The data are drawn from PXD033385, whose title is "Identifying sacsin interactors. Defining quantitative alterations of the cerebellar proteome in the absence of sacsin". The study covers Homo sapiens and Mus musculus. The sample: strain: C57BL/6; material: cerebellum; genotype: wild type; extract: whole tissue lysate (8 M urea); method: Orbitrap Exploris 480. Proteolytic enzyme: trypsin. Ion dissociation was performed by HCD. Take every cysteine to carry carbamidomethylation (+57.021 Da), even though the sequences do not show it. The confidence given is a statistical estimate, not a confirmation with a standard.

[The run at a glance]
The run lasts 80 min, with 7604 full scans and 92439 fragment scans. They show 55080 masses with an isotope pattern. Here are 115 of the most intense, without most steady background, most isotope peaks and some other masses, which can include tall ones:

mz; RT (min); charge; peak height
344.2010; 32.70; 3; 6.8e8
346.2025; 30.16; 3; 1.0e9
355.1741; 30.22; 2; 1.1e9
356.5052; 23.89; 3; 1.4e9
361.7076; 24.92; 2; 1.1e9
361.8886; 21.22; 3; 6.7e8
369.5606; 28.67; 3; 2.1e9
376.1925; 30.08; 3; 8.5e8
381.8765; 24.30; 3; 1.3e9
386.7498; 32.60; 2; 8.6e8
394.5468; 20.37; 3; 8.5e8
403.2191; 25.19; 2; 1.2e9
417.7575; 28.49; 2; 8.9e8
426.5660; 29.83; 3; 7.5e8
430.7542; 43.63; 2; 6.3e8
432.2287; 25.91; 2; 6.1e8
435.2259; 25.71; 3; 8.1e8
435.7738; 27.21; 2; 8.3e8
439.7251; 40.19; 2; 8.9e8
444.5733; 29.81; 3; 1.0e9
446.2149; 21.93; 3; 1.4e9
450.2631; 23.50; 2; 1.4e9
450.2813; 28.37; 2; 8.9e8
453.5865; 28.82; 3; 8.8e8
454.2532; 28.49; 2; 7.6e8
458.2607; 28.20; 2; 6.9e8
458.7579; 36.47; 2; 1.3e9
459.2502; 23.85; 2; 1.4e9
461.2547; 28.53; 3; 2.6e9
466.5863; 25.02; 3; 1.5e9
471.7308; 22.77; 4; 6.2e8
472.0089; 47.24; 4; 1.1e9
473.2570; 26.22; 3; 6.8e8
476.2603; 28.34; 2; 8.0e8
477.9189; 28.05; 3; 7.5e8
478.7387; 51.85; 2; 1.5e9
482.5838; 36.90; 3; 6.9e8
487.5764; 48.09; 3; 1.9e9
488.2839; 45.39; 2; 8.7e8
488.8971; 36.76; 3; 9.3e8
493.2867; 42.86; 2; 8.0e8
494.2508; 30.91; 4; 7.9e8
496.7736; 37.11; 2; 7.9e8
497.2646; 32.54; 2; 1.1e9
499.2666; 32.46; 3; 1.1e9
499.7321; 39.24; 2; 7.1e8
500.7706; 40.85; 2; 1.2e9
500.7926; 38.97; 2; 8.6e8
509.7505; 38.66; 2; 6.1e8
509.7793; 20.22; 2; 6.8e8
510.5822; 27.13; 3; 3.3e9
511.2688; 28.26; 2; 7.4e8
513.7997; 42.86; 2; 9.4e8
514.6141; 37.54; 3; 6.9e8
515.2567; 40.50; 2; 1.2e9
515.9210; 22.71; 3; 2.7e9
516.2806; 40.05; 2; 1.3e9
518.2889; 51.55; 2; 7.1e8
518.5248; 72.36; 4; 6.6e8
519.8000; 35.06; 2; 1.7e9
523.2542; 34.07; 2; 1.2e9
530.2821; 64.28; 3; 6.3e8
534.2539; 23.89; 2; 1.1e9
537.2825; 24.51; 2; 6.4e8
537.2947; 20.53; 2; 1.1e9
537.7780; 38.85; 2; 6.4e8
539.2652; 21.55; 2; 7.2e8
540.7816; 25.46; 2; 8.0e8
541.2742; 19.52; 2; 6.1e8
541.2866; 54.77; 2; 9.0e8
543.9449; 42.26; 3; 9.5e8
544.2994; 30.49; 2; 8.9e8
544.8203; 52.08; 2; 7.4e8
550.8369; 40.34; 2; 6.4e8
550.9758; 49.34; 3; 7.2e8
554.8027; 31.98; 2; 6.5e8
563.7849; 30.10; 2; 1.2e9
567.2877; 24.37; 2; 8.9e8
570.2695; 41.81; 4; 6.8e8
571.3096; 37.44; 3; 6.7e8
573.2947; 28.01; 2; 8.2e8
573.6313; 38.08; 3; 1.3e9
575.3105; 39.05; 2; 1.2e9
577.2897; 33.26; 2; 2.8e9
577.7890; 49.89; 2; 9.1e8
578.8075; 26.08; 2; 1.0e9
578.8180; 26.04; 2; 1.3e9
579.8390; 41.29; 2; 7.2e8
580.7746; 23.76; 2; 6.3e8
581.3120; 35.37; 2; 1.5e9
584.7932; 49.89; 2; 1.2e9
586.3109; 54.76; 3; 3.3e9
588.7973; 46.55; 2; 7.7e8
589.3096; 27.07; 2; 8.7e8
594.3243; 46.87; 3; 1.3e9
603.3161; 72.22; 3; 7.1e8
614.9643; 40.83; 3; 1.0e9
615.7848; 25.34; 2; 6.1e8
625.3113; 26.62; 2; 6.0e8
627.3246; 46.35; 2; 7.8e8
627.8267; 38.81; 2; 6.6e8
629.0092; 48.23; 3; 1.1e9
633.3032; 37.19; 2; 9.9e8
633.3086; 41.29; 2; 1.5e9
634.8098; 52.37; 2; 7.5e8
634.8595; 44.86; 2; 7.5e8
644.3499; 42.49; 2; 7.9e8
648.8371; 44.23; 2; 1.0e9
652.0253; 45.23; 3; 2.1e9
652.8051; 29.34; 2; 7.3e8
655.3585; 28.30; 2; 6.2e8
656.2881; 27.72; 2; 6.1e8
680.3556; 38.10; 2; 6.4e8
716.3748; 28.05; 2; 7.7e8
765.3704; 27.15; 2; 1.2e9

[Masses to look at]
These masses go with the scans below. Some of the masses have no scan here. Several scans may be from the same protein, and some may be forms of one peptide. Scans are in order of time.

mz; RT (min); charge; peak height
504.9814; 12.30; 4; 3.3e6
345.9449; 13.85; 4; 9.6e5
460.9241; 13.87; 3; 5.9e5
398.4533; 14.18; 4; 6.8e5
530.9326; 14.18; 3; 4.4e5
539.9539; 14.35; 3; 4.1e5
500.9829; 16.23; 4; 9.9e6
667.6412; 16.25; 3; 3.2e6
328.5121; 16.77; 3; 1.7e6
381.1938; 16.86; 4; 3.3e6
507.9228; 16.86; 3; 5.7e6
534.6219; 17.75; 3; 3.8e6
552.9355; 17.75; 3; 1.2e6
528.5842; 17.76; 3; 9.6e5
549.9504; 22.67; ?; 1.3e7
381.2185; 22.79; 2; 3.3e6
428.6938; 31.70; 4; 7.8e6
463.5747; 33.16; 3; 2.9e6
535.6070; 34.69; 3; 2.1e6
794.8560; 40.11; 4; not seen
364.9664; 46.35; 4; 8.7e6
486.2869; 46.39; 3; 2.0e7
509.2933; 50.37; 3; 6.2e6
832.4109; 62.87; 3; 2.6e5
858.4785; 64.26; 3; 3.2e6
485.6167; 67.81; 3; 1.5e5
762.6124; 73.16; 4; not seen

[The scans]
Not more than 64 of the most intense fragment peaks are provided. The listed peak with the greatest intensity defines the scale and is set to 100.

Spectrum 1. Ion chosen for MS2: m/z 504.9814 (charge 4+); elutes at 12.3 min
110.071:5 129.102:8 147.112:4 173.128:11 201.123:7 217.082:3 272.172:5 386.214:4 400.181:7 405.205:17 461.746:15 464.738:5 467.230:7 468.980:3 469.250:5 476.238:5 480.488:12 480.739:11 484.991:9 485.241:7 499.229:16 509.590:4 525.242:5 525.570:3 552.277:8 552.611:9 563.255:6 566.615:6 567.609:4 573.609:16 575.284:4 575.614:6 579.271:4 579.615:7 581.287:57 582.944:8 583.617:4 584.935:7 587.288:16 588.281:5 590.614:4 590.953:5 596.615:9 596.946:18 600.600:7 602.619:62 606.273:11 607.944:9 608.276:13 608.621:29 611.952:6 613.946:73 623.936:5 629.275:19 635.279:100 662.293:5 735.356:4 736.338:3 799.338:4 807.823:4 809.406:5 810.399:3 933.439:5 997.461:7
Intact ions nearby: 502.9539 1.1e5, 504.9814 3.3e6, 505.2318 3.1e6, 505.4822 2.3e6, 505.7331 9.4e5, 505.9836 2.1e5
Best match: ISENPRRS[Phospho]PTHEM[Oxidation]NPR
Confidence in the match: high, 85%
From: Opalin (Opalin, Q7M750)
Fragment annotation:
- y15^3, 635.279
- y8^2, 499.229
- b8-H3PO4^2, 461.746
- parent-H3PO4^4, 480.488
- a2, 173.128
- y14^3, 606.273
- parent-H3PO4^4 13C, 480.739
- y6^2, 400.181
- y8, 997.461
- b2, 201.123
- y8-CH4SO^2, 467.230
- y13^3, 563.255
- y2, 272.172
- y5, 662.293
- Imm-H, 110.071
- y4-CH4SO, 469.250
- y12^3, 525.242
- y3, 386.214
- y6-CH4SO, 735.356

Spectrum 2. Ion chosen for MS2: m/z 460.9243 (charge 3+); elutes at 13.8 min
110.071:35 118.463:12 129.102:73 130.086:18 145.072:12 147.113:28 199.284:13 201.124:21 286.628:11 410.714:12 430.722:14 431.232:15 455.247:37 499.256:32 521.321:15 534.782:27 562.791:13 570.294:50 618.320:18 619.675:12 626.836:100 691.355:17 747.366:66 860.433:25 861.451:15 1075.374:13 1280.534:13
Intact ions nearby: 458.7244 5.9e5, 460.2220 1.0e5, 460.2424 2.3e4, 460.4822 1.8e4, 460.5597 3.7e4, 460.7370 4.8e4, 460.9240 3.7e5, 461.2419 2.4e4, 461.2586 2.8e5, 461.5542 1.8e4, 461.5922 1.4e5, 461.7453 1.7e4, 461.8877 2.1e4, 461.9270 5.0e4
Best match: KLAAHLEEERGK
Confidence in the match: very high, 99%
From: Cortactin-binding protein 2 (Cttnbp2, B9EJA2)
Fragment annotation:
- y11^2, 626.836
- y1-H2O, 129.102
- y6, 747.366
- y10^2, 570.294
- parent-NH3^3, 455.247
- Imm-H, 110.071
- y8^2, 499.256
- y1, 147.113
- y9^2, 534.782
- y7, 860.433
- y1-NH3, 130.086
- y5, 618.320
- b5, 521.321
- y7^2, 430.722

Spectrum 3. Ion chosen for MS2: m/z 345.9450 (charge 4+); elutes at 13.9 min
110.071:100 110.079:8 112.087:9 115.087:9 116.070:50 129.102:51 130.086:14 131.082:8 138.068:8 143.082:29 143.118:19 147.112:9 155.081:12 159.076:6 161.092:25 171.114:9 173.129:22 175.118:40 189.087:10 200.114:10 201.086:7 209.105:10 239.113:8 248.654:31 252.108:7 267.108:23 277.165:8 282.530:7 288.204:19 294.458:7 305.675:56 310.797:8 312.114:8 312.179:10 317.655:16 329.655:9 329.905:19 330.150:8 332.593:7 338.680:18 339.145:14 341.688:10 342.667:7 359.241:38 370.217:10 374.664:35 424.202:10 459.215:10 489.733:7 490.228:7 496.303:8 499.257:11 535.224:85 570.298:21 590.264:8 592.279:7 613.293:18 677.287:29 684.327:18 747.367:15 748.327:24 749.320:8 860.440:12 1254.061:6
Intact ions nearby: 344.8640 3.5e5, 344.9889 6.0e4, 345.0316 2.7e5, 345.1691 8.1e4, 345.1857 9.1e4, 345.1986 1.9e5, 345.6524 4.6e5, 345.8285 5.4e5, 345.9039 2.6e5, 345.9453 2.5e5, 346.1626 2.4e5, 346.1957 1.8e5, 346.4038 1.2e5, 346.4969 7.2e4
The same neutral mass as scan 2, in a different charge state and at about the same time. Recurring here: that scan's y1, y6, y7, y8^2 and y10^2.
Best match: KLAAHLEEERGK
Confidence in the match: high, 90%
From: Cortactin-binding protein 2 (Cttnbp2, B9EJA2)
Fragment annotation:
- Imm-H, 110.071
- y1-H2O, 129.102
- y10^2, 570.298
- y6, 747.367
- y1-NH3, 130.086
- y7, 860.440
- y8^2, 499.257
- parent-NH3^4, 341.688
- Imm-R-NH3, 112.087
- y1, 147.112

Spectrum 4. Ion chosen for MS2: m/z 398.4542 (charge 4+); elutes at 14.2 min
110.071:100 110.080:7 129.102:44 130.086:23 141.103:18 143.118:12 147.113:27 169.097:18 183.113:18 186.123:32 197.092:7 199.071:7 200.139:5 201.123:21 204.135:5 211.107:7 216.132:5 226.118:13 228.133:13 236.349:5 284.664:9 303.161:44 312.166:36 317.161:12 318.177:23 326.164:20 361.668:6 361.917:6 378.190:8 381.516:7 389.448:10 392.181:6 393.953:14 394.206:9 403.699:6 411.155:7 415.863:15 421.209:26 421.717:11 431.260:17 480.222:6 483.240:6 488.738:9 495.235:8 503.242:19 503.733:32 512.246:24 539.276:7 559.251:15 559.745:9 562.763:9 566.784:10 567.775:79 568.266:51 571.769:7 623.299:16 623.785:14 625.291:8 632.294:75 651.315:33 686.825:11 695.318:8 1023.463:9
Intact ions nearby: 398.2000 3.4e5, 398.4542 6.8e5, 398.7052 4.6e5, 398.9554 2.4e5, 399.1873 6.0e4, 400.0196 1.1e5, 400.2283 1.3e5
Best match: EVREHVGTDHLGNK
Confidence in the match: very high, 98%
From: NADH dehydrogenase [ubiquinone] 1 alpha subcomplex assembly factor 2 (Ndufaf2, Q59J78)
Fragment annotation:
- Imm-H, 110.071
- y1-H2O, 129.102
- b5, 651.315
- b9-NH3^2, 503.733
- y1, 147.113
- y8^2, 421.209
- b9^2, 512.246
- y1-NH3, 130.086
- y3, 318.177
- a2, 201.123
- b5^2, 326.164
- b9-H2O^2, 503.242
- y4, 431.260
- parent-H2O^4, 393.953
- b5-H2O^2, 317.161
- y5^2, 284.664
- parent-NH3^4, 394.206
- y10^2, 539.276
- b2-H2O, 211.107
- b10-H2O^2, 571.769
- y4^2, 216.132

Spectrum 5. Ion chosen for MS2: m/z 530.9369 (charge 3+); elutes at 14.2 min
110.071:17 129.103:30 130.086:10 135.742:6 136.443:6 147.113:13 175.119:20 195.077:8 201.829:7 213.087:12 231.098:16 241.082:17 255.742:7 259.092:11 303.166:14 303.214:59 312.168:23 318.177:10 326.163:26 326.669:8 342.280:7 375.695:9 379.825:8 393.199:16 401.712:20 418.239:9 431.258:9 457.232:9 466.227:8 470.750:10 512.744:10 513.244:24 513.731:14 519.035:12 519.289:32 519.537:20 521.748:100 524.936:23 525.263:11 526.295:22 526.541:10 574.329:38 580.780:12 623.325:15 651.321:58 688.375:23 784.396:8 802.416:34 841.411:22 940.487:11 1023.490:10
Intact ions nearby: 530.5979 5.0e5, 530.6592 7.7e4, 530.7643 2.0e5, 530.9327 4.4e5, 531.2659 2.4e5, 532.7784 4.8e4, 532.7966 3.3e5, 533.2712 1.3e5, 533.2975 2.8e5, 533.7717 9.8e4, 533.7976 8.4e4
Same neutral mass as scan 4, at another charge and at about the same time. Shared peaks include that scan's b5, b5^2, y1, y3 and y4.
Best match: EVREHVGTDHLGNK
Confidence in the match: very high, 99%
From: NADH dehydrogenase [ubiquinone] 1 alpha subcomplex assembly factor 2 (Ndufaf2, Q59J78)
Fragment annotation:
- b5, 651.321
- y1-H2O, 129.103
- b5^2, 326.163
- parent-H2O^3, 524.936
- y8, 841.411
- Imm-H, 110.071
- a5, 623.325
- y1, 147.113
- b10^2, 580.780
- y9, 940.487
- parent-NH3^3, 525.263
- y9^2, 470.750
- y1-NH3, 130.086
- y3, 318.177
- b9, 1023.490
- b6^2, 375.695
- y4, 431.258
- y7, 784.396

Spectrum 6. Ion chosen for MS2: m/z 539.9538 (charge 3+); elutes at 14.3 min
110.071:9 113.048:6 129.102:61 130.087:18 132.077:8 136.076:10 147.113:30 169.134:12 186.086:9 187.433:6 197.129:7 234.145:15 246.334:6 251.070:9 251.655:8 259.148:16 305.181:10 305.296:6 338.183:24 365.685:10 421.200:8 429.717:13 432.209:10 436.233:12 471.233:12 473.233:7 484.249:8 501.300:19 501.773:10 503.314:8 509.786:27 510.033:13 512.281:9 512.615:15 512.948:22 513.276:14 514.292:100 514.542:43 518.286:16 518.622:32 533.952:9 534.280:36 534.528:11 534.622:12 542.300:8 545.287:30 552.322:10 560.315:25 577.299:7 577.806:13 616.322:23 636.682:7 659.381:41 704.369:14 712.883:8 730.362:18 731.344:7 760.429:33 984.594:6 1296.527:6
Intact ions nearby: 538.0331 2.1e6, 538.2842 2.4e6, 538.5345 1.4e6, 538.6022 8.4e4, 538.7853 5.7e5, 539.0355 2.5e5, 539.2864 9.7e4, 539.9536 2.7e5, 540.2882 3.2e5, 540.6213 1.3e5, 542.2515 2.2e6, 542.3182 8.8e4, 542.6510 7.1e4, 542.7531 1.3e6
Best match: M[Oxidation]RQLANQTVGRAEK
Confidence in the match: very high, 99%
From: Rho GTPase-activating protein 44 (Arhgap44, Q5SSM3)
Fragment annotation:
- y1-H2O, 129.102
- y6, 659.381
- parent-NH3^3, 534.280
- y7, 760.429
- parent-CH4SO^3, 518.622
- y1, 147.113
- b4, 545.287
- y5, 560.315
- b5, 616.322
- y1-NH3, 130.087
- b6, 730.362
- b7^2, 429.717
- b8-H2O^2, 471.233
- y8-NH3^2, 436.233
- b3, 432.209
- b6^2, 365.685
- b5-CH4SO, 552.322
- y9^2, 501.773
- parent-H2O^3, 533.952
- b7-NH3^2, 421.200
- y5-H2O, 542.300

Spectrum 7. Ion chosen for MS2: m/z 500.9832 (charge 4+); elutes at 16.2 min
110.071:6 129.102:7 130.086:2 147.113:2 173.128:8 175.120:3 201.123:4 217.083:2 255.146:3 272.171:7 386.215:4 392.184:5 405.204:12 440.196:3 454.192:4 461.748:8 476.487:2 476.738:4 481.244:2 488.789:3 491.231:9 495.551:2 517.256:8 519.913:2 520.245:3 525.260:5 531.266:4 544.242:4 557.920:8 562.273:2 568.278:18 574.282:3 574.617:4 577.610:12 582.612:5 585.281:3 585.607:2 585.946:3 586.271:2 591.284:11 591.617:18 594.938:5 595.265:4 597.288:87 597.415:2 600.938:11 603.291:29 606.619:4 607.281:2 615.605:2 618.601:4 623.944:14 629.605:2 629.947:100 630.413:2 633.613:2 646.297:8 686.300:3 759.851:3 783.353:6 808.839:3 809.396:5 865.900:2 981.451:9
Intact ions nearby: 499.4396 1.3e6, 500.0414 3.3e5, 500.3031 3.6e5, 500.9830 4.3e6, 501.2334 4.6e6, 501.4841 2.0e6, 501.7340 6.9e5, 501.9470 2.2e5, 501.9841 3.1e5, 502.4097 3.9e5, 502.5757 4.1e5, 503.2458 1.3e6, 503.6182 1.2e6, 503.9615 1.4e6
Against scan 1, the neutral mass is about 15.99 Da lighter. The peaks in common include scan 1's b2, y2 and y3. Moved by the same mass, divided by the ion's charge: that scan's y5 to 646.297, y6^2 to 392.184, y8 to 981.451, y8^2 to 491.231, y12^3 to 519.913.
Best match: ISENPRRS[Phospho]PTHEMNPR
Confidence in the match: high, 85%
From: Opalin (Opalin, Q7M750)
Fragment annotation:
- y15^3, 629.947
- y14^3, 600.938
- y8^2, 491.231
- y8, 981.451
- a2, 173.128
- y4, 517.256
- b8-H3PO4^2, 461.748
- y5, 646.297
- y13^3, 557.920
- y2, 272.171
- Imm-H, 110.071
- y6, 783.353
- y6^2, 392.184
- y3, 386.215
- b2, 201.123
- parent-H3PO4^4 13C, 476.738
- y12^3 13C, 520.245
- y1, 175.120
- y2-NH3, 255.146
- internal SE, 217.083
- y12^3, 519.913
- parent-H3PO4^4, 476.487
- b12^3, 495.551

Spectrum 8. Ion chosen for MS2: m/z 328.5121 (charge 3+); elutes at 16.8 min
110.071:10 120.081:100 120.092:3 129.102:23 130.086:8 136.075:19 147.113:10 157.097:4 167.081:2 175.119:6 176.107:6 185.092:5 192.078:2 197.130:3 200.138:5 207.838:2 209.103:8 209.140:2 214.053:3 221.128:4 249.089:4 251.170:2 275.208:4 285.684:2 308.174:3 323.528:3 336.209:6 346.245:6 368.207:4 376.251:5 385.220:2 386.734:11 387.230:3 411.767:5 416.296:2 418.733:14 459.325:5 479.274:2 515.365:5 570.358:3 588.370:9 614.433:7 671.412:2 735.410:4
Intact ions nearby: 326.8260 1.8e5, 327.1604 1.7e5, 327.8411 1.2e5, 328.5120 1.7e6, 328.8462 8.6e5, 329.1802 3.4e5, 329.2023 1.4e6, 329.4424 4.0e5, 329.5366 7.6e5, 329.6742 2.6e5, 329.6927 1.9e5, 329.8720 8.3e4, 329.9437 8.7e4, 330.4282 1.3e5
Best match: FTM[Oxidation]ELAKK
Confidence in the match: very high, 99%
From: Glutamate dehydrogenase 1, mitochondrial (Glud1, P26443) (or a close relative)
Fragment annotation:
- Imm-F, 120.081
- y1-H2O, 129.102
- y7^2, 418.733
- y7-CH4SO^2, 386.734
- y1, 147.113
- y5, 588.370
- y1-NH3, 130.086
- y6-CH4SO^2, 336.209
- y3, 346.245
- y4, 459.325
- internal AK, 200.138
- a2, 221.128
- y2, 275.208
- y6, 735.410
- y6^2, 368.207
- internal TM[Oxidation], 249.089
- y5-H2O, 570.358
- y5-H2O^2, 285.684
- y6-CH4SO, 671.412

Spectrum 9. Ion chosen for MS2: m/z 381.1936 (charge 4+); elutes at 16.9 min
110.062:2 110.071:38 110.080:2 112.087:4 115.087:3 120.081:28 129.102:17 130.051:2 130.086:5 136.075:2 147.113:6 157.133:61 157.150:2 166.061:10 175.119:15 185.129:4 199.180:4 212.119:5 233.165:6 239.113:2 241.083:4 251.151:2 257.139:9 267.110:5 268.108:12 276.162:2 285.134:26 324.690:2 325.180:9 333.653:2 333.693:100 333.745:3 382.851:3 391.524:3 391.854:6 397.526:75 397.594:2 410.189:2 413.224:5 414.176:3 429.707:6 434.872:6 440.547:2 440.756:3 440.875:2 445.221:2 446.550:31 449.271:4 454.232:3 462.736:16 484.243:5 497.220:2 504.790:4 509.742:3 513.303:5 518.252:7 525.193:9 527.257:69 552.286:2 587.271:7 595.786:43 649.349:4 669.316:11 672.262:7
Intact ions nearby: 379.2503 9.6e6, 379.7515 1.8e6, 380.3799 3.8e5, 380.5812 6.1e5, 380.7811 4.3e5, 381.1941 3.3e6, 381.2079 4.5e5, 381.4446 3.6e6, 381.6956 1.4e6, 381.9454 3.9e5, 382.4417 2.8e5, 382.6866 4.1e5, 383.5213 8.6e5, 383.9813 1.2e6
Best match: AIFHEEEPRHTR
Confidence in the match: very high, 99%
From: AP-3 complex subunit delta-1 (Ap3d1, O54774)
Fragment annotation:
- y5^2, 333.693
- y9^3, 397.526
- y8^2, 527.257
- a2, 157.133
- y9^2, 595.786
- Imm-H, 110.071
- y10^3, 446.550
- Imm-F, 120.081
- internal FH, 285.134
- y7^2, 462.736
- y1, 175.119
- y10^2, 669.316
- internal FH-CO, 257.139
- y5-NH3^2, 325.180
- internal HEEE, 525.193
- y9-NH3^2, 587.271
- y8-H2O^2, 518.252
- y3, 413.224
- internal HE, 267.110
- y11^3, 484.243
- b2, 185.129
- Imm-R-NH3, 112.087
- y5-NH3, 649.349
- internal FHE, 414.176
- y5-H2O^2, 324.690
- internal HT, 239.113

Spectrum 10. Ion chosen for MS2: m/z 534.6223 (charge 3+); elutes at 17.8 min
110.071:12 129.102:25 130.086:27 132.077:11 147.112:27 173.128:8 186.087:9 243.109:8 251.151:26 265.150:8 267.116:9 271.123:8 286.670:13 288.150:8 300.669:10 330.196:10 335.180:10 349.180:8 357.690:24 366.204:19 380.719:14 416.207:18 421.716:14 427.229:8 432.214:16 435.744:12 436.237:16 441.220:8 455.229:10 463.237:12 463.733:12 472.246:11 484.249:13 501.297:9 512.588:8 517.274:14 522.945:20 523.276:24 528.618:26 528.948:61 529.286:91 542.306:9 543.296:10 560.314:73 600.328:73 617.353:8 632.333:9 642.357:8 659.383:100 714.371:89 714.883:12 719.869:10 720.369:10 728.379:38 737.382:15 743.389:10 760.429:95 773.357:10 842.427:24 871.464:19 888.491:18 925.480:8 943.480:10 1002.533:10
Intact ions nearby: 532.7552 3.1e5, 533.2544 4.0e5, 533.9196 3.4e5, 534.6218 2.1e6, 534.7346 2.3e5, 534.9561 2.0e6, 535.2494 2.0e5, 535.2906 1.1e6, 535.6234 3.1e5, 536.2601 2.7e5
Against scan 6, this peptide measures about 15.99 Da lighter. Recurring here: scan 6's y1, y5, y6 and y7. Moved by the same mass, divided by the ion's charge: scan 6's b3 to 416.207, b4 to 529.286, b5 to 600.328, b6 to 714.371, b6^2 to 357.690.
Best match: MRQLANQTVGRAEK
Confidence in the match: very high, 99%
From: Rho GTPase-activating protein 44 (Arhgap44, Q5SSM3)
Fragment annotation:
- y6, 659.383
- y7, 760.429
- b4, 529.286
- b6, 714.371
- y5, 560.314
- b5, 600.328
- parent-NH3^3, 528.948
- b13^2, 728.379
- y1-NH3, 130.086
- y1, 147.112
- parent-H2O^3, 528.618
- y1-H2O, 129.102
- b6^2, 357.690
- b7, 842.427
- y8-NH3, 871.464
- b3, 416.207
- y8, 888.491
- y8-NH3^2, 436.237
- y7^2, 380.719
- b7^2, 421.716
- b8-H2O^2, 463.237
- y8-H2O^2, 435.744
- b8-NH3^2, 463.733
- b8^2, 472.246
- y9, 1002.533
- b5^2, 300.669
- b13-NH3^2 13C, 720.369
- b8, 943.480
- y6^2, 330.196
- b13-NH3^2, 719.869
- y5-NH3, 543.296
- a4, 501.297
- y5-H2O, 542.306
- internal AN, 186.087
- b2-NH3, 271.123
- internal NQ, 243.109
- b6-NH3^2, 349.180
- b4^2, 265.150
- y6-NH3, 642.357
- internal QLAN, 427.229
- b2, 288.150

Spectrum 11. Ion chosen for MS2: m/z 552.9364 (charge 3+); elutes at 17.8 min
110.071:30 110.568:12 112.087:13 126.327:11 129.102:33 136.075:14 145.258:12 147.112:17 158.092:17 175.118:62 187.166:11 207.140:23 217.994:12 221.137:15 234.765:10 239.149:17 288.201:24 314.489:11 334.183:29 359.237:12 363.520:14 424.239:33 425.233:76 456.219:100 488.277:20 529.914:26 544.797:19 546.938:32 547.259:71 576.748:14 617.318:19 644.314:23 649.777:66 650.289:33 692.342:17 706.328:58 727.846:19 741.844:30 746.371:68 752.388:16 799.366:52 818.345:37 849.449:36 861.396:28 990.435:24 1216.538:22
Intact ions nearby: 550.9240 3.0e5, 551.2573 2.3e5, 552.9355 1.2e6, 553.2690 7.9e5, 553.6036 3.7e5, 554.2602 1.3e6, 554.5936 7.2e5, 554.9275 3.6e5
Best match: RRQPEEDEEELAR
Confidence in the match: very high, 99%
From: AP-3 complex subunit delta-1 (Ap3d1, O54774)
Fragment annotation:
- b7^2, 456.219
- parent-NH3^3, 547.259
- y6, 746.371
- b10^2, 649.777
- y1, 175.118
- b11^2, 706.328
- b3-NH3, 424.239
- parent-H2O^3, 546.938
- b12^2, 741.844
- b5^2, 334.183
- y7, 861.396
- y8, 990.435
- y10, 1216.538
- y4, 488.277
- y5, 617.318
- y1-NH3, 158.092
- b3^2, 221.137
- b9-NH3^2, 576.748
- Imm-R-NH3, 112.087
- y3, 359.237

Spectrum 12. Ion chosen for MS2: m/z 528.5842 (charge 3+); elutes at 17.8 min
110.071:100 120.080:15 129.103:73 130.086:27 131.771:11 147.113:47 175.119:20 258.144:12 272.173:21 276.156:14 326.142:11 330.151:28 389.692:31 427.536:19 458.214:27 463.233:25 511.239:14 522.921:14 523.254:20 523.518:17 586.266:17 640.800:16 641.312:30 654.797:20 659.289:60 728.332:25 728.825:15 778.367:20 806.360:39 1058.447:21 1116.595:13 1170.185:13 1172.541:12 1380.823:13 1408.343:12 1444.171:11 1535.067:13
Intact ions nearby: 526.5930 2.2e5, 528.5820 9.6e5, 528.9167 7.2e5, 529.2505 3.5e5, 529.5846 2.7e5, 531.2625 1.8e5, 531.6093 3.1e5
Best match: HRYSDFHDLHEK
Confidence in the match: very high, 99%
From: Nischarin (Nisch, Q80TM9)
Fragment annotation:
- Imm-H, 110.071
- y1-H2O, 129.103
- b5, 659.289
- y1, 147.113
- b6, 806.360
- y6^2, 389.692
- b5^2, 330.151
- y1-NH3, 130.086
- y7^2, 463.233
- b8, 1058.447
- a6, 778.367
- b10^2, 654.797
- b9^2, 586.266
- Imm-F, 120.080
- y2, 276.156
- y2-H2O, 258.144

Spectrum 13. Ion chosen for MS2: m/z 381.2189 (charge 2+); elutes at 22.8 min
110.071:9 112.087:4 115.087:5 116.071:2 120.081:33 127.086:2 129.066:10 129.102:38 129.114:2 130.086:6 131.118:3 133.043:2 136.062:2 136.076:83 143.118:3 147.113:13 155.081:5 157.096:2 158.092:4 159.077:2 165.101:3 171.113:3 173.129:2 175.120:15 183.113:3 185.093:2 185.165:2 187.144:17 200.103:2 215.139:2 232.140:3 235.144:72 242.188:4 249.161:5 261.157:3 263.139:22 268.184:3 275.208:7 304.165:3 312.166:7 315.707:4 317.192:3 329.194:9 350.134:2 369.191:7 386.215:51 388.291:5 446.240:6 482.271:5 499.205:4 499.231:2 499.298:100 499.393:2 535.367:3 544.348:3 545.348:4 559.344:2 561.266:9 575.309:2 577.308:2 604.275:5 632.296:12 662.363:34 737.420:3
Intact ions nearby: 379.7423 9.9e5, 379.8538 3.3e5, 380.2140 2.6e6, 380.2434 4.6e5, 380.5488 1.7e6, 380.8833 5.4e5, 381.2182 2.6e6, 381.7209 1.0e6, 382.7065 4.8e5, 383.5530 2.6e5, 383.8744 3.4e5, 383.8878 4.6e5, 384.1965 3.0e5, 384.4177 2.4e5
Best match: VYLGPGR
Confidence in the match: very high, 99%
From: Plexin-B1 (Plxnb1, Q8CJH3)
Fragment annotation:
- y5, 499.298
- Imm-Y, 136.076
- a2, 235.144
- y4, 386.215
- y6, 662.363
- b2, 263.139
- y1, 175.120
- y3, 329.194
- y3-NH3, 312.166
- y4-NH3, 369.191
- y5-NH3, 482.271
- internal GP, 155.081
- y1-NH3, 158.092
- Imm-R-NH3, 112.087
- y2, 232.140
- internal LG, 171.113
- internal LG-CO, 143.118
- internal GP-CO, 127.086
- Imm-R, 129.114

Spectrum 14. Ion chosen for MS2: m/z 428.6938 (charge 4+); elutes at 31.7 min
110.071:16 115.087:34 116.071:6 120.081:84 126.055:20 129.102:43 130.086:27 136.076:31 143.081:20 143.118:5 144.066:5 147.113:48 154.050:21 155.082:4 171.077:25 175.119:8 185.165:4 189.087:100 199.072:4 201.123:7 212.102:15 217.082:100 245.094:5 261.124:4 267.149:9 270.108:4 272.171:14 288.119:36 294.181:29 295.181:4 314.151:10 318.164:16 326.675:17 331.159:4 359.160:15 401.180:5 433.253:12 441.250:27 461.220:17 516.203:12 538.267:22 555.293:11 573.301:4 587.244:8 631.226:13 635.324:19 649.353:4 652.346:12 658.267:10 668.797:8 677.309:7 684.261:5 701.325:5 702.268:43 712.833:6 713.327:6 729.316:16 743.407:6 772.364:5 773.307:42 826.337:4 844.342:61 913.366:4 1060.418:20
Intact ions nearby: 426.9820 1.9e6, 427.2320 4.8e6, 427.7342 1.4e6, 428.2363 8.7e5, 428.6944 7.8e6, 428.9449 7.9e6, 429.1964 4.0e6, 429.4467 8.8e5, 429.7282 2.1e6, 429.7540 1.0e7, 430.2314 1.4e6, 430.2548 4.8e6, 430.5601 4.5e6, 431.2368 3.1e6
Best match: SEAAADREDDPNFFK
Confidence in the match: very high, 99%
From: Glutamate dehydrogenase 1, mitochondrial (Glud1, P26443)
Fragment annotation:
- a2, 189.087
- b2, 217.082
- Imm-F, 120.081
- y1, 147.113
- y1-H2O, 129.102
- b3, 288.119
- internal AA-CO, 115.087
- y2, 294.181
- y1-NH3, 130.086
- y3, 441.250
- y4-NH3, 538.267
- b10, 1060.418
- internal AA, 143.081
- y5-NH3, 635.324
- y5^2, 326.675
- y5-NH3^2, 318.164
- b4, 359.160
- internal PN, 212.102
- internal DRED, 516.203
- y5, 652.346
- y4, 555.293
- y11-NH3^2, 668.797
- y11^2, 677.309
- y12^2, 712.833
- internal DRE, 401.180
- b7, 701.325
- a4, 331.159
- b3-H2O, 270.108
- b2-H2O, 199.072

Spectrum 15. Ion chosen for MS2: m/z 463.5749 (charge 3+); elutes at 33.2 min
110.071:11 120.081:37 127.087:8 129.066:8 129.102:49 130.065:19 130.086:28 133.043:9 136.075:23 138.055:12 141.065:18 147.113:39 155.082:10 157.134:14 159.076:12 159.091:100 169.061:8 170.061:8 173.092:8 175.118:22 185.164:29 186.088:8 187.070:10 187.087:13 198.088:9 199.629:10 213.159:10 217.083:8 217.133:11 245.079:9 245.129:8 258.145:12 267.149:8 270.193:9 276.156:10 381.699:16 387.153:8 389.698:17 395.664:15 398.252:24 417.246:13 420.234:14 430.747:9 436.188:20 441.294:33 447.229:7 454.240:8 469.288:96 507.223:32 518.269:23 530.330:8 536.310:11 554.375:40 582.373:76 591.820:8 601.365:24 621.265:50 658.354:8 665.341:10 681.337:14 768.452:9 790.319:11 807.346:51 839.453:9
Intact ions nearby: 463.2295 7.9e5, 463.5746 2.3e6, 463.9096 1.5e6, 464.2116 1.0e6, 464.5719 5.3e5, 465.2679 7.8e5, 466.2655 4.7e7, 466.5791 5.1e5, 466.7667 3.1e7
Best match: RLQALWNACEK
Confidence in the match: very high, 99%
From: Rho GTPase-activating protein 44 (Arhgap44, Q5SSM3)
Fragment annotation:
- Imm-W, 159.091
- b4, 469.288
- b5, 582.373
- y6, 807.346
- y5, 621.265
- y1-H2O, 129.102
- a5, 554.375
- y1, 147.113
- a4, 441.294
- y4, 507.223
- y1-NH3, 130.086
- b3, 398.252
- y3, 436.188
- y6-NH3^2, 395.664
- y2-H2O, 258.145
- y6-NH3, 790.319
- y2, 276.156
- b3^2, 199.629
- Imm-C(cam), 133.043
- b2, 270.193
- b6, 768.452
- b2-NH3^2, 127.087
- internal NA, 186.088

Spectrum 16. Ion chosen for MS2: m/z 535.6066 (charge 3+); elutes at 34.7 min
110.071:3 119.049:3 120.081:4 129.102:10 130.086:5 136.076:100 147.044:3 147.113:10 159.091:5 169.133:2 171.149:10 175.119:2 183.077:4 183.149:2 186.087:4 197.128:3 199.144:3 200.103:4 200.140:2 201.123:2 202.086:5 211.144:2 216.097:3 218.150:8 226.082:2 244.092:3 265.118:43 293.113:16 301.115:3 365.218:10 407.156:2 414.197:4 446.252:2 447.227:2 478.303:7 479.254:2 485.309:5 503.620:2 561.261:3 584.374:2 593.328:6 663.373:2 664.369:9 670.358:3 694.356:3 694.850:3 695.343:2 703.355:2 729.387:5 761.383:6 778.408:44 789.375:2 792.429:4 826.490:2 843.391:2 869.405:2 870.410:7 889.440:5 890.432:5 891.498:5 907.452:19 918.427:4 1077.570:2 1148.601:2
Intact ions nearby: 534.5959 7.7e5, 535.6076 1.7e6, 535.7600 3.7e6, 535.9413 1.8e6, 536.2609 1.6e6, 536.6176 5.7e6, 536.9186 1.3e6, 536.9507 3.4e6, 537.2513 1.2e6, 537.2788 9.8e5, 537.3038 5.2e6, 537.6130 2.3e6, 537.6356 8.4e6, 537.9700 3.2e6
Best match: AQQEAWVEKPSFGK
Confidence in the match: high, 90%
From: Rho GTPase-activating protein 44 (Arhgap44, Q5SSM3)
Fragment annotation:
- y1-H2O, 129.102
- y1, 147.113
- y8, 891.498
- y1-NH3, 130.086
- Imm-W, 159.091
- Imm-F, 120.081
- y7, 792.429
- b2-NH3, 183.077
- b2, 200.103
- y12-NH3^2, 694.850
- y12-H2O^2, 694.356
- y9, 1077.570
- y12^2, 703.355
- y10, 1148.601
- y8^2, 446.252
- y6, 663.373

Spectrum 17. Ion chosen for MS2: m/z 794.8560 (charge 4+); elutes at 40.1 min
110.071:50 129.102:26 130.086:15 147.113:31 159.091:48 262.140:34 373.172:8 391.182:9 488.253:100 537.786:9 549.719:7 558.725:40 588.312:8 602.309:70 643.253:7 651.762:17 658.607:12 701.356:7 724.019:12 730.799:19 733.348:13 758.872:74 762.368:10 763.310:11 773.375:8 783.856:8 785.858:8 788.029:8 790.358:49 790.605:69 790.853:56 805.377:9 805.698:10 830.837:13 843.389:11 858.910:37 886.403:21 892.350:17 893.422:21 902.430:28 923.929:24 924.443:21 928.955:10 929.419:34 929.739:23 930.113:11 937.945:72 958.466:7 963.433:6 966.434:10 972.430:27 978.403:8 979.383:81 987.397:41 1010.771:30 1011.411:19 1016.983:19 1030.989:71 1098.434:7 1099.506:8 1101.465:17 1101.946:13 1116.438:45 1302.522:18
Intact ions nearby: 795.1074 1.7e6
Best match: RREFITGDVEPTDAESAWHSENEEEDK
Confidence in the match: very high, 99%
From: Nucleosome assembly protein 1-like 4 (Nap1l4, Q78ZA7)
Fragment annotation:
- b8^2, 488.253
- y8, 979.383
- b13^2, 758.872
- b17^2, 937.945
- b18^2, 1030.989
- b10^2, 602.309
- parent-NH3^4, 790.605
- parent-NH3^4 13C, 790.853
- Imm-H, 110.071
- parent-H2O^4, 790.358
- Imm-W, 159.091
- y9, 1116.438
- y17^2, 987.397
- y9^2, 558.725
- b15^2, 858.910
- y2, 262.140
- b24^3, 929.419
- y1, 147.113
- b26^3, 1010.771
- b16^2, 902.430
- b25^3, 972.430
- y1-H2O, 129.102
- b23^3, 886.403
- b16-H2O^2, 893.422
- y12^2, 730.799
- y10, 1302.522
- y7, 892.350
- y10^2, 651.762
- y19^2, 1101.465
- y1-NH3, 130.086
- b19^3, 733.348
- y14^2, 830.837
- y17^3, 658.607
- y6, 763.310
- b22^3, 843.389
- b20^3, 762.368
- b17-H2O^2, 928.955
- y3, 391.182
- b21^3, 805.377
- b9^2, 537.786
- b19^2, 1099.506
- y17-H2O^2, 978.403
- y3-H2O, 373.172
- b12^2, 701.356
- y9-H2O, 1098.434
- y10-NH3^2, 643.253
- y9-H2O^2, 549.719
- b8-NH3, 958.466

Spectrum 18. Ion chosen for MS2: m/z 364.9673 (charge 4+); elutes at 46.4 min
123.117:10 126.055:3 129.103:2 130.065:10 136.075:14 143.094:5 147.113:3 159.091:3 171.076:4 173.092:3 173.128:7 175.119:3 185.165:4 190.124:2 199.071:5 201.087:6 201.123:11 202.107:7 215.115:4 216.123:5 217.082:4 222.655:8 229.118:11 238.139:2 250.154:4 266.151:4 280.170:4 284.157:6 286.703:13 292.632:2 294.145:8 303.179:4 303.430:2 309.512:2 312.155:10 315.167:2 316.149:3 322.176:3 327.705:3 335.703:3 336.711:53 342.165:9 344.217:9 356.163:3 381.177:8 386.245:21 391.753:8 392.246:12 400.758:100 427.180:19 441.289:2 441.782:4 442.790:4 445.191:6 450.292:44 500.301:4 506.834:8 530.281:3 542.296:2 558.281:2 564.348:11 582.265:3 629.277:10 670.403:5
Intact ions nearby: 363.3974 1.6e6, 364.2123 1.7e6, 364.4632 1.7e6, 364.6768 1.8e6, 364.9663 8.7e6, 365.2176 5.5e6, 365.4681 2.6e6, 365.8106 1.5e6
Best match: ESIDLVLDRIRK
Confidence in the match: very high, 99%
From: Tubulin alpha-8 chain (Tuba8, Q9JJZ2)
Fragment annotation:
- y6^2, 400.758
- y7^2, 450.292
- b4-H2O, 427.180
- y4^2, 286.703
- y6-NH3^2, 392.246
- y9^2, 564.348
- internal ID, 229.118
- internal SI, 201.123
- b3-H2O, 312.155
- y5^2, 344.217
- y6-H2O^2, 391.753
- y8^2, 506.834
- internal SI-CO, 173.128
- b4, 445.191
- b2-H2O, 199.071
- y5-NH3, 670.403
- y7-NH3^2, 441.782
- b2, 217.082
- a5, 530.281
- y5-NH3^2, 335.703
- internal SID, 316.149
- y1, 147.113
- y1-H2O, 129.103
- y7-H2O^2, 441.289
- b5, 558.281

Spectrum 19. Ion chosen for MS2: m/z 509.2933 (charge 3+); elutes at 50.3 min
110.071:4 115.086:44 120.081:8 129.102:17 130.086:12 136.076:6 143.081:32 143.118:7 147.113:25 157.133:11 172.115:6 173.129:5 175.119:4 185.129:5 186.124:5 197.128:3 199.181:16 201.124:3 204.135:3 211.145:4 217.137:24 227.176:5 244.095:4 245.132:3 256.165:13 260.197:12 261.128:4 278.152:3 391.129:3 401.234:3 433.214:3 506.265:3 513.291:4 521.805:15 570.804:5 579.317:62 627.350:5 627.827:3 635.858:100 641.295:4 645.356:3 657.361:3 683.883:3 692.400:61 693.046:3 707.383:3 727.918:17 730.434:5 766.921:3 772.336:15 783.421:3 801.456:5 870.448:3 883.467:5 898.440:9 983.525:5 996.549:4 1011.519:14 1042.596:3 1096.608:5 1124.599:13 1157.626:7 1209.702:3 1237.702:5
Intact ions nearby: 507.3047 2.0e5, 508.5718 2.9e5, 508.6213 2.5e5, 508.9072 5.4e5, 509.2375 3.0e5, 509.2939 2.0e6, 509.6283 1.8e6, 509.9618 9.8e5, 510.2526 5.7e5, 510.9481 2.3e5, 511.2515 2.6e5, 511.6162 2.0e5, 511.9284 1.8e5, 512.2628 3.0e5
Best match: AALLDQIREGAQLK
Confidence in the match: very high, 99%
From: Actin nucleation-promoting factor WASL (Wasl, Q91YD9)
Fragment annotation:
- y11^2, 635.858
- y10^2, 579.317
- y12^2, 692.400
- a2, 115.086
- b2, 143.081
- y1, 147.113
- y1-H2O, 129.102
- y13^2, 727.918
- internal LL-CO, 199.181
- y9^2, 521.805
- b3, 256.165
- y2, 260.197
- y1-NH3, 130.086
- internal AL-CO, 157.133
- y10, 1157.626
- internal LL, 227.176
- y10-NH3^2, 570.804
- y6-H2O, 627.350
- internal AL, 185.129
- y7, 801.456
- internal DQ, 244.095
- y9-NH3^2, 513.291
- y12-NH3^2, 683.883
- y6, 645.356
- y9, 1042.596
- y7^2, 401.234

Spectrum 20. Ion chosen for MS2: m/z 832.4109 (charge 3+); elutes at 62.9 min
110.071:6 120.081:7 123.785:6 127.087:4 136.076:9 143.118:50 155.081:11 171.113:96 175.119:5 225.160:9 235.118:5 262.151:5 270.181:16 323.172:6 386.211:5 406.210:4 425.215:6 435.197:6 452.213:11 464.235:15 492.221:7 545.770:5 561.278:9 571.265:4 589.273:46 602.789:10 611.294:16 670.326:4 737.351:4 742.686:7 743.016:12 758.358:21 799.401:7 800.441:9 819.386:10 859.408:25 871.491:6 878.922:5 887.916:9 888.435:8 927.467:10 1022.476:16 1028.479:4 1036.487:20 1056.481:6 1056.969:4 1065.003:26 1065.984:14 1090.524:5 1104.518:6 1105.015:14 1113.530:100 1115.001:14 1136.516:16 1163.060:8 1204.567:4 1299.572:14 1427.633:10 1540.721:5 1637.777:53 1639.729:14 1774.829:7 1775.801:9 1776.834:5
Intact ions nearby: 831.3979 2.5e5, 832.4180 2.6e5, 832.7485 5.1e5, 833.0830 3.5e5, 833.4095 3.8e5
Best match: AVVPGPAEHPLQYNYTFWYSR
Confidence in the match: very high, 99%
From: Eukaryotic translation initiation factor 4E type 2 (Eif4e2, Q8BMB3)
Fragment annotation:
- y18^2, 1113.530
- b2, 171.113
- y12, 1637.777
- a2, 143.118
- internal PGPAEH, 589.273
- y17^2, 1065.003
- y6, 859.408
- y5, 758.358
- y16^2, 1036.487
- y8, 1136.516
- b3, 270.181
- y4, 611.294
- y7, 1022.476
- y9, 1299.572
- y18-NH3^2, 1105.015
- y18^3 13C, 743.016
- internal PG, 155.081
- internal PGPAE, 452.213
- y10, 1427.633
- y12^2, 819.386
- y13^2, 887.916
- Imm-Y, 136.076
- y19^2, 1163.060
- Imm-F, 120.081
- y18^3, 742.686
- y13, 1774.829
- y3, 425.215
- internal PGPA, 323.172
- y17-NH3^2, 1056.481
- Imm-H, 110.071
- y18-H2O^2, 1104.518
- internal PAEH, 435.197
- y1, 175.119
- y13-H2O^2, 878.922
- y2, 262.151
- internal HP, 235.118
- y11, 1540.721
- internal PG-CO, 127.087

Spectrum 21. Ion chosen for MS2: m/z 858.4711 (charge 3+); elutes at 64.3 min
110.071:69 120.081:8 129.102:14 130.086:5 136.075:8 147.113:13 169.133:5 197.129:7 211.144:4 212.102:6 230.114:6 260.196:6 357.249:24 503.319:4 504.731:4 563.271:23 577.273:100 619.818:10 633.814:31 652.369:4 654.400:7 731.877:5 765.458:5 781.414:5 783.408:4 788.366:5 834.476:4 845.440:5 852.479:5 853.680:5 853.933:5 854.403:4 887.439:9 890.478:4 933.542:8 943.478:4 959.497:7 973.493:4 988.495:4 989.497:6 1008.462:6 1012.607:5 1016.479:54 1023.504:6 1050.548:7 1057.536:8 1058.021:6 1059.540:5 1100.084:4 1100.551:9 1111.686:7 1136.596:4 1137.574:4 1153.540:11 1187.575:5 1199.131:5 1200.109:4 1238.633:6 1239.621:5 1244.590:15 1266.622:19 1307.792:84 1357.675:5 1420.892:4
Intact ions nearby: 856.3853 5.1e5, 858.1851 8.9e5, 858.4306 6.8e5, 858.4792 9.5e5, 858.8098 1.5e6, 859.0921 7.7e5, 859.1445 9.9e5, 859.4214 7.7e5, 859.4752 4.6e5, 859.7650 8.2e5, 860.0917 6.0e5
Best match: RYQDAPGVEHIPVVQIDLSVPLK
Confidence in the match: very high, 99%
From: AP-3 complex subunit delta-1 (Ap3d1, O54774)
Fragment annotation:
- b10^2, 577.273
- y12, 1307.792
- Imm-H, 110.071
- b9, 1016.479
- b11^2, 633.814
- y3, 357.249
- b11, 1266.622
- y1-H2O, 129.102
- y1, 147.113
- b10, 1153.540
- b8, 887.439
- Imm-Y, 136.075
- y12^2, 654.400
- b19-H2O^2, 1050.548
- b17^2, 959.497
- internal PV, 197.129
- y2, 260.196
- a11, 1238.633
- b15^2, 845.440
- y1-NH3, 130.086
- y9, 1012.607
- parent-H2O^3, 852.479
- b13^2, 731.877
- b14^2, 781.414
- b19^2, 1059.540
- b7, 788.366
- internal PV-CO, 169.133
- b20-H2O^2, 1100.084
- internal PVVQID, 652.369
- y13, 1420.892
- internal IP, 211.144

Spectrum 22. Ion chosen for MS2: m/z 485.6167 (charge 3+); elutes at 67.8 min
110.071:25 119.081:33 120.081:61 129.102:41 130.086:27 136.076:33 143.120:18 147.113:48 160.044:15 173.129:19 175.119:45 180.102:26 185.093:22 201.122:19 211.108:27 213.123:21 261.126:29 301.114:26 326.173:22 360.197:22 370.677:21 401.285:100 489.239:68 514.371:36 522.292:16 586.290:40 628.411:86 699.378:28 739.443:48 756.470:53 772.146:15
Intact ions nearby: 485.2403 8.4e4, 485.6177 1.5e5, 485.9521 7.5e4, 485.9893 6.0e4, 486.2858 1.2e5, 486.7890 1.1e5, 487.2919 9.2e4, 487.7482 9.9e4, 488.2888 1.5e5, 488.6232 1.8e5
Best match: LM[Oxidation]VEPLQNILIR
Confidence in the match: very high, 99%
From: Cullin-2 (Cul2, Q9D4H8)
Fragment annotation:
- y3, 401.285
- y5, 628.411
- b4, 489.239
- y6, 756.470
- y6-NH3, 739.443
- y1, 175.119
- b5, 586.290
- y4, 514.371
- b2, 261.126
- b6, 699.378
- b3, 360.197
- internal VEP, 326.173
- b5-CH4SO, 522.292

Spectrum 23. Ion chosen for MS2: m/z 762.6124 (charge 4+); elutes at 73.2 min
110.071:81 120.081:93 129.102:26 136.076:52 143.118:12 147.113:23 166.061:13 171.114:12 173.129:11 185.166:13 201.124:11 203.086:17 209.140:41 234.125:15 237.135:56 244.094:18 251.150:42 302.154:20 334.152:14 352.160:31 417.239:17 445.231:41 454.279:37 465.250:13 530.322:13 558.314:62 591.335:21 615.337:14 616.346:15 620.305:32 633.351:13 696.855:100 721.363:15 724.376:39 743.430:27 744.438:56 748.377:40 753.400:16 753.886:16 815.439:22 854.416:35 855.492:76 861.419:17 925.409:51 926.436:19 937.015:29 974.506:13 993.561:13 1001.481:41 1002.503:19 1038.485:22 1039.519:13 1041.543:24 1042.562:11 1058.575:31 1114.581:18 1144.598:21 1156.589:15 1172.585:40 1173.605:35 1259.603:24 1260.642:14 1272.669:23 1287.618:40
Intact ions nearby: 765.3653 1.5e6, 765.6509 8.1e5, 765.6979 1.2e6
Best match: GVFHGIENFINEASYMSILGM[Oxidation]TPGFGDK
Confidence in the match: high, 90%
From: Glutamate dehydrogenase 1, mitochondrial (Glud1, P26443)
Fragment annotation:
- Imm-F, 120.081
- Imm-H, 110.071
- Imm-Y, 136.076
- y9, 925.409
- b9, 1001.481
- b8, 854.416
- y6, 620.305
- a2, 129.102
- y1, 147.113
- y10, 1038.485
- b10, 1114.581
- y7, 721.363

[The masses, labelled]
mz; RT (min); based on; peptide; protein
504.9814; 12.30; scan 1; ISENPRRS[Phospho]PTHEM[Oxidation]NPR; Opalin
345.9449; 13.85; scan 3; KLAAHLEEERGK; Cttnbp2
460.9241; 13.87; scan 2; KLAAHLEEERGK; Cttnbp2
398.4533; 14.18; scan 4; EVREHVGTDHLGNK; Ndufaf2
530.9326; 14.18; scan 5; EVREHVGTDHLGNK; Ndufaf2
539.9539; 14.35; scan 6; M[Oxidation]RQLANQTVGRAEK; Arhgap44
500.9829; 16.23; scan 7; ISENPRRS[Phospho]PTHEMNPR; Opalin
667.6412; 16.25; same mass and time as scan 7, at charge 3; ISENPRRS[Phospho]PTHEMNPR; Opalin
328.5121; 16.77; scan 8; FTM[Oxidation]ELAKK; Glud1 (or a close relative)
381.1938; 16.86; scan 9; AIFHEEEPRHTR; Ap3d1
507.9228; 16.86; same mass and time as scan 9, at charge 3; AIFHEEEPRHTR; Ap3d1
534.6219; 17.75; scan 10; MRQLANQTVGRAEK; Arhgap44
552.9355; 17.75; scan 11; RRQPEEDEEELAR; Ap3d1
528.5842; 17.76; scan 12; HRYSDFHDLHEK; Nisch
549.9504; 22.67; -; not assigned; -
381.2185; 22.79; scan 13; VYLGPGR; Plxnb1
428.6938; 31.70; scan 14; SEAAADREDDPNFFK; Glud1
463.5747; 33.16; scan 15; RLQALWNACEK; Arhgap44
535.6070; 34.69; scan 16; AQQEAWVEKPSFGK; Arhgap44
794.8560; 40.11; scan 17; RREFITGDVEPTDAESAWHSENEEEDK; Nap1l4
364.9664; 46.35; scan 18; ESIDLVLDRIRK; Tuba8
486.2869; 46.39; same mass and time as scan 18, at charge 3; ESIDLVLDRIRK; Tuba8
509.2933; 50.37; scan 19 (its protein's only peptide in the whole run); AALLDQIREGAQLK; Wasl (rests on one peptide)
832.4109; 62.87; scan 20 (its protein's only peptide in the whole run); AVVPGPAEHPLQYNYTFWYSR; Eif4e2 (rests on one peptide)
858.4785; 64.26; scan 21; RYQDAPGVEHIPVVQIDLSVPLK; Ap3d1
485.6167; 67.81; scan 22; LM[Oxidation]VEPLQNILIR; Cul2
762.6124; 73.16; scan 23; GVFHGIENFINEASYMSILGM[Oxidation]TPGFGDK; Glud1

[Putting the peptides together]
- Scans 6, 10, 15 and 16: 3 peptides of Rho GTPase-activating protein 44 (Arhgap44, Q5SSM3). These scans cover residues 8-21, 242-255 and 359-369 of its 814 residues.
- Scans 8, 14 and 23: 3 peptides of Glutamate dehydrogenase 1, mitochondrial (Glud1, P26443). These scans cover residues 54-68, 205-212 and 275-302 of its 558 residues. 1 of the peptides could also come from a close relative.
- Scans 9, 11 and 21: 3 peptides of AP-3 complex subunit delta-1 (Ap3d1, O54774). These scans cover residues 643-667 and 692-714 of its 1199 residues.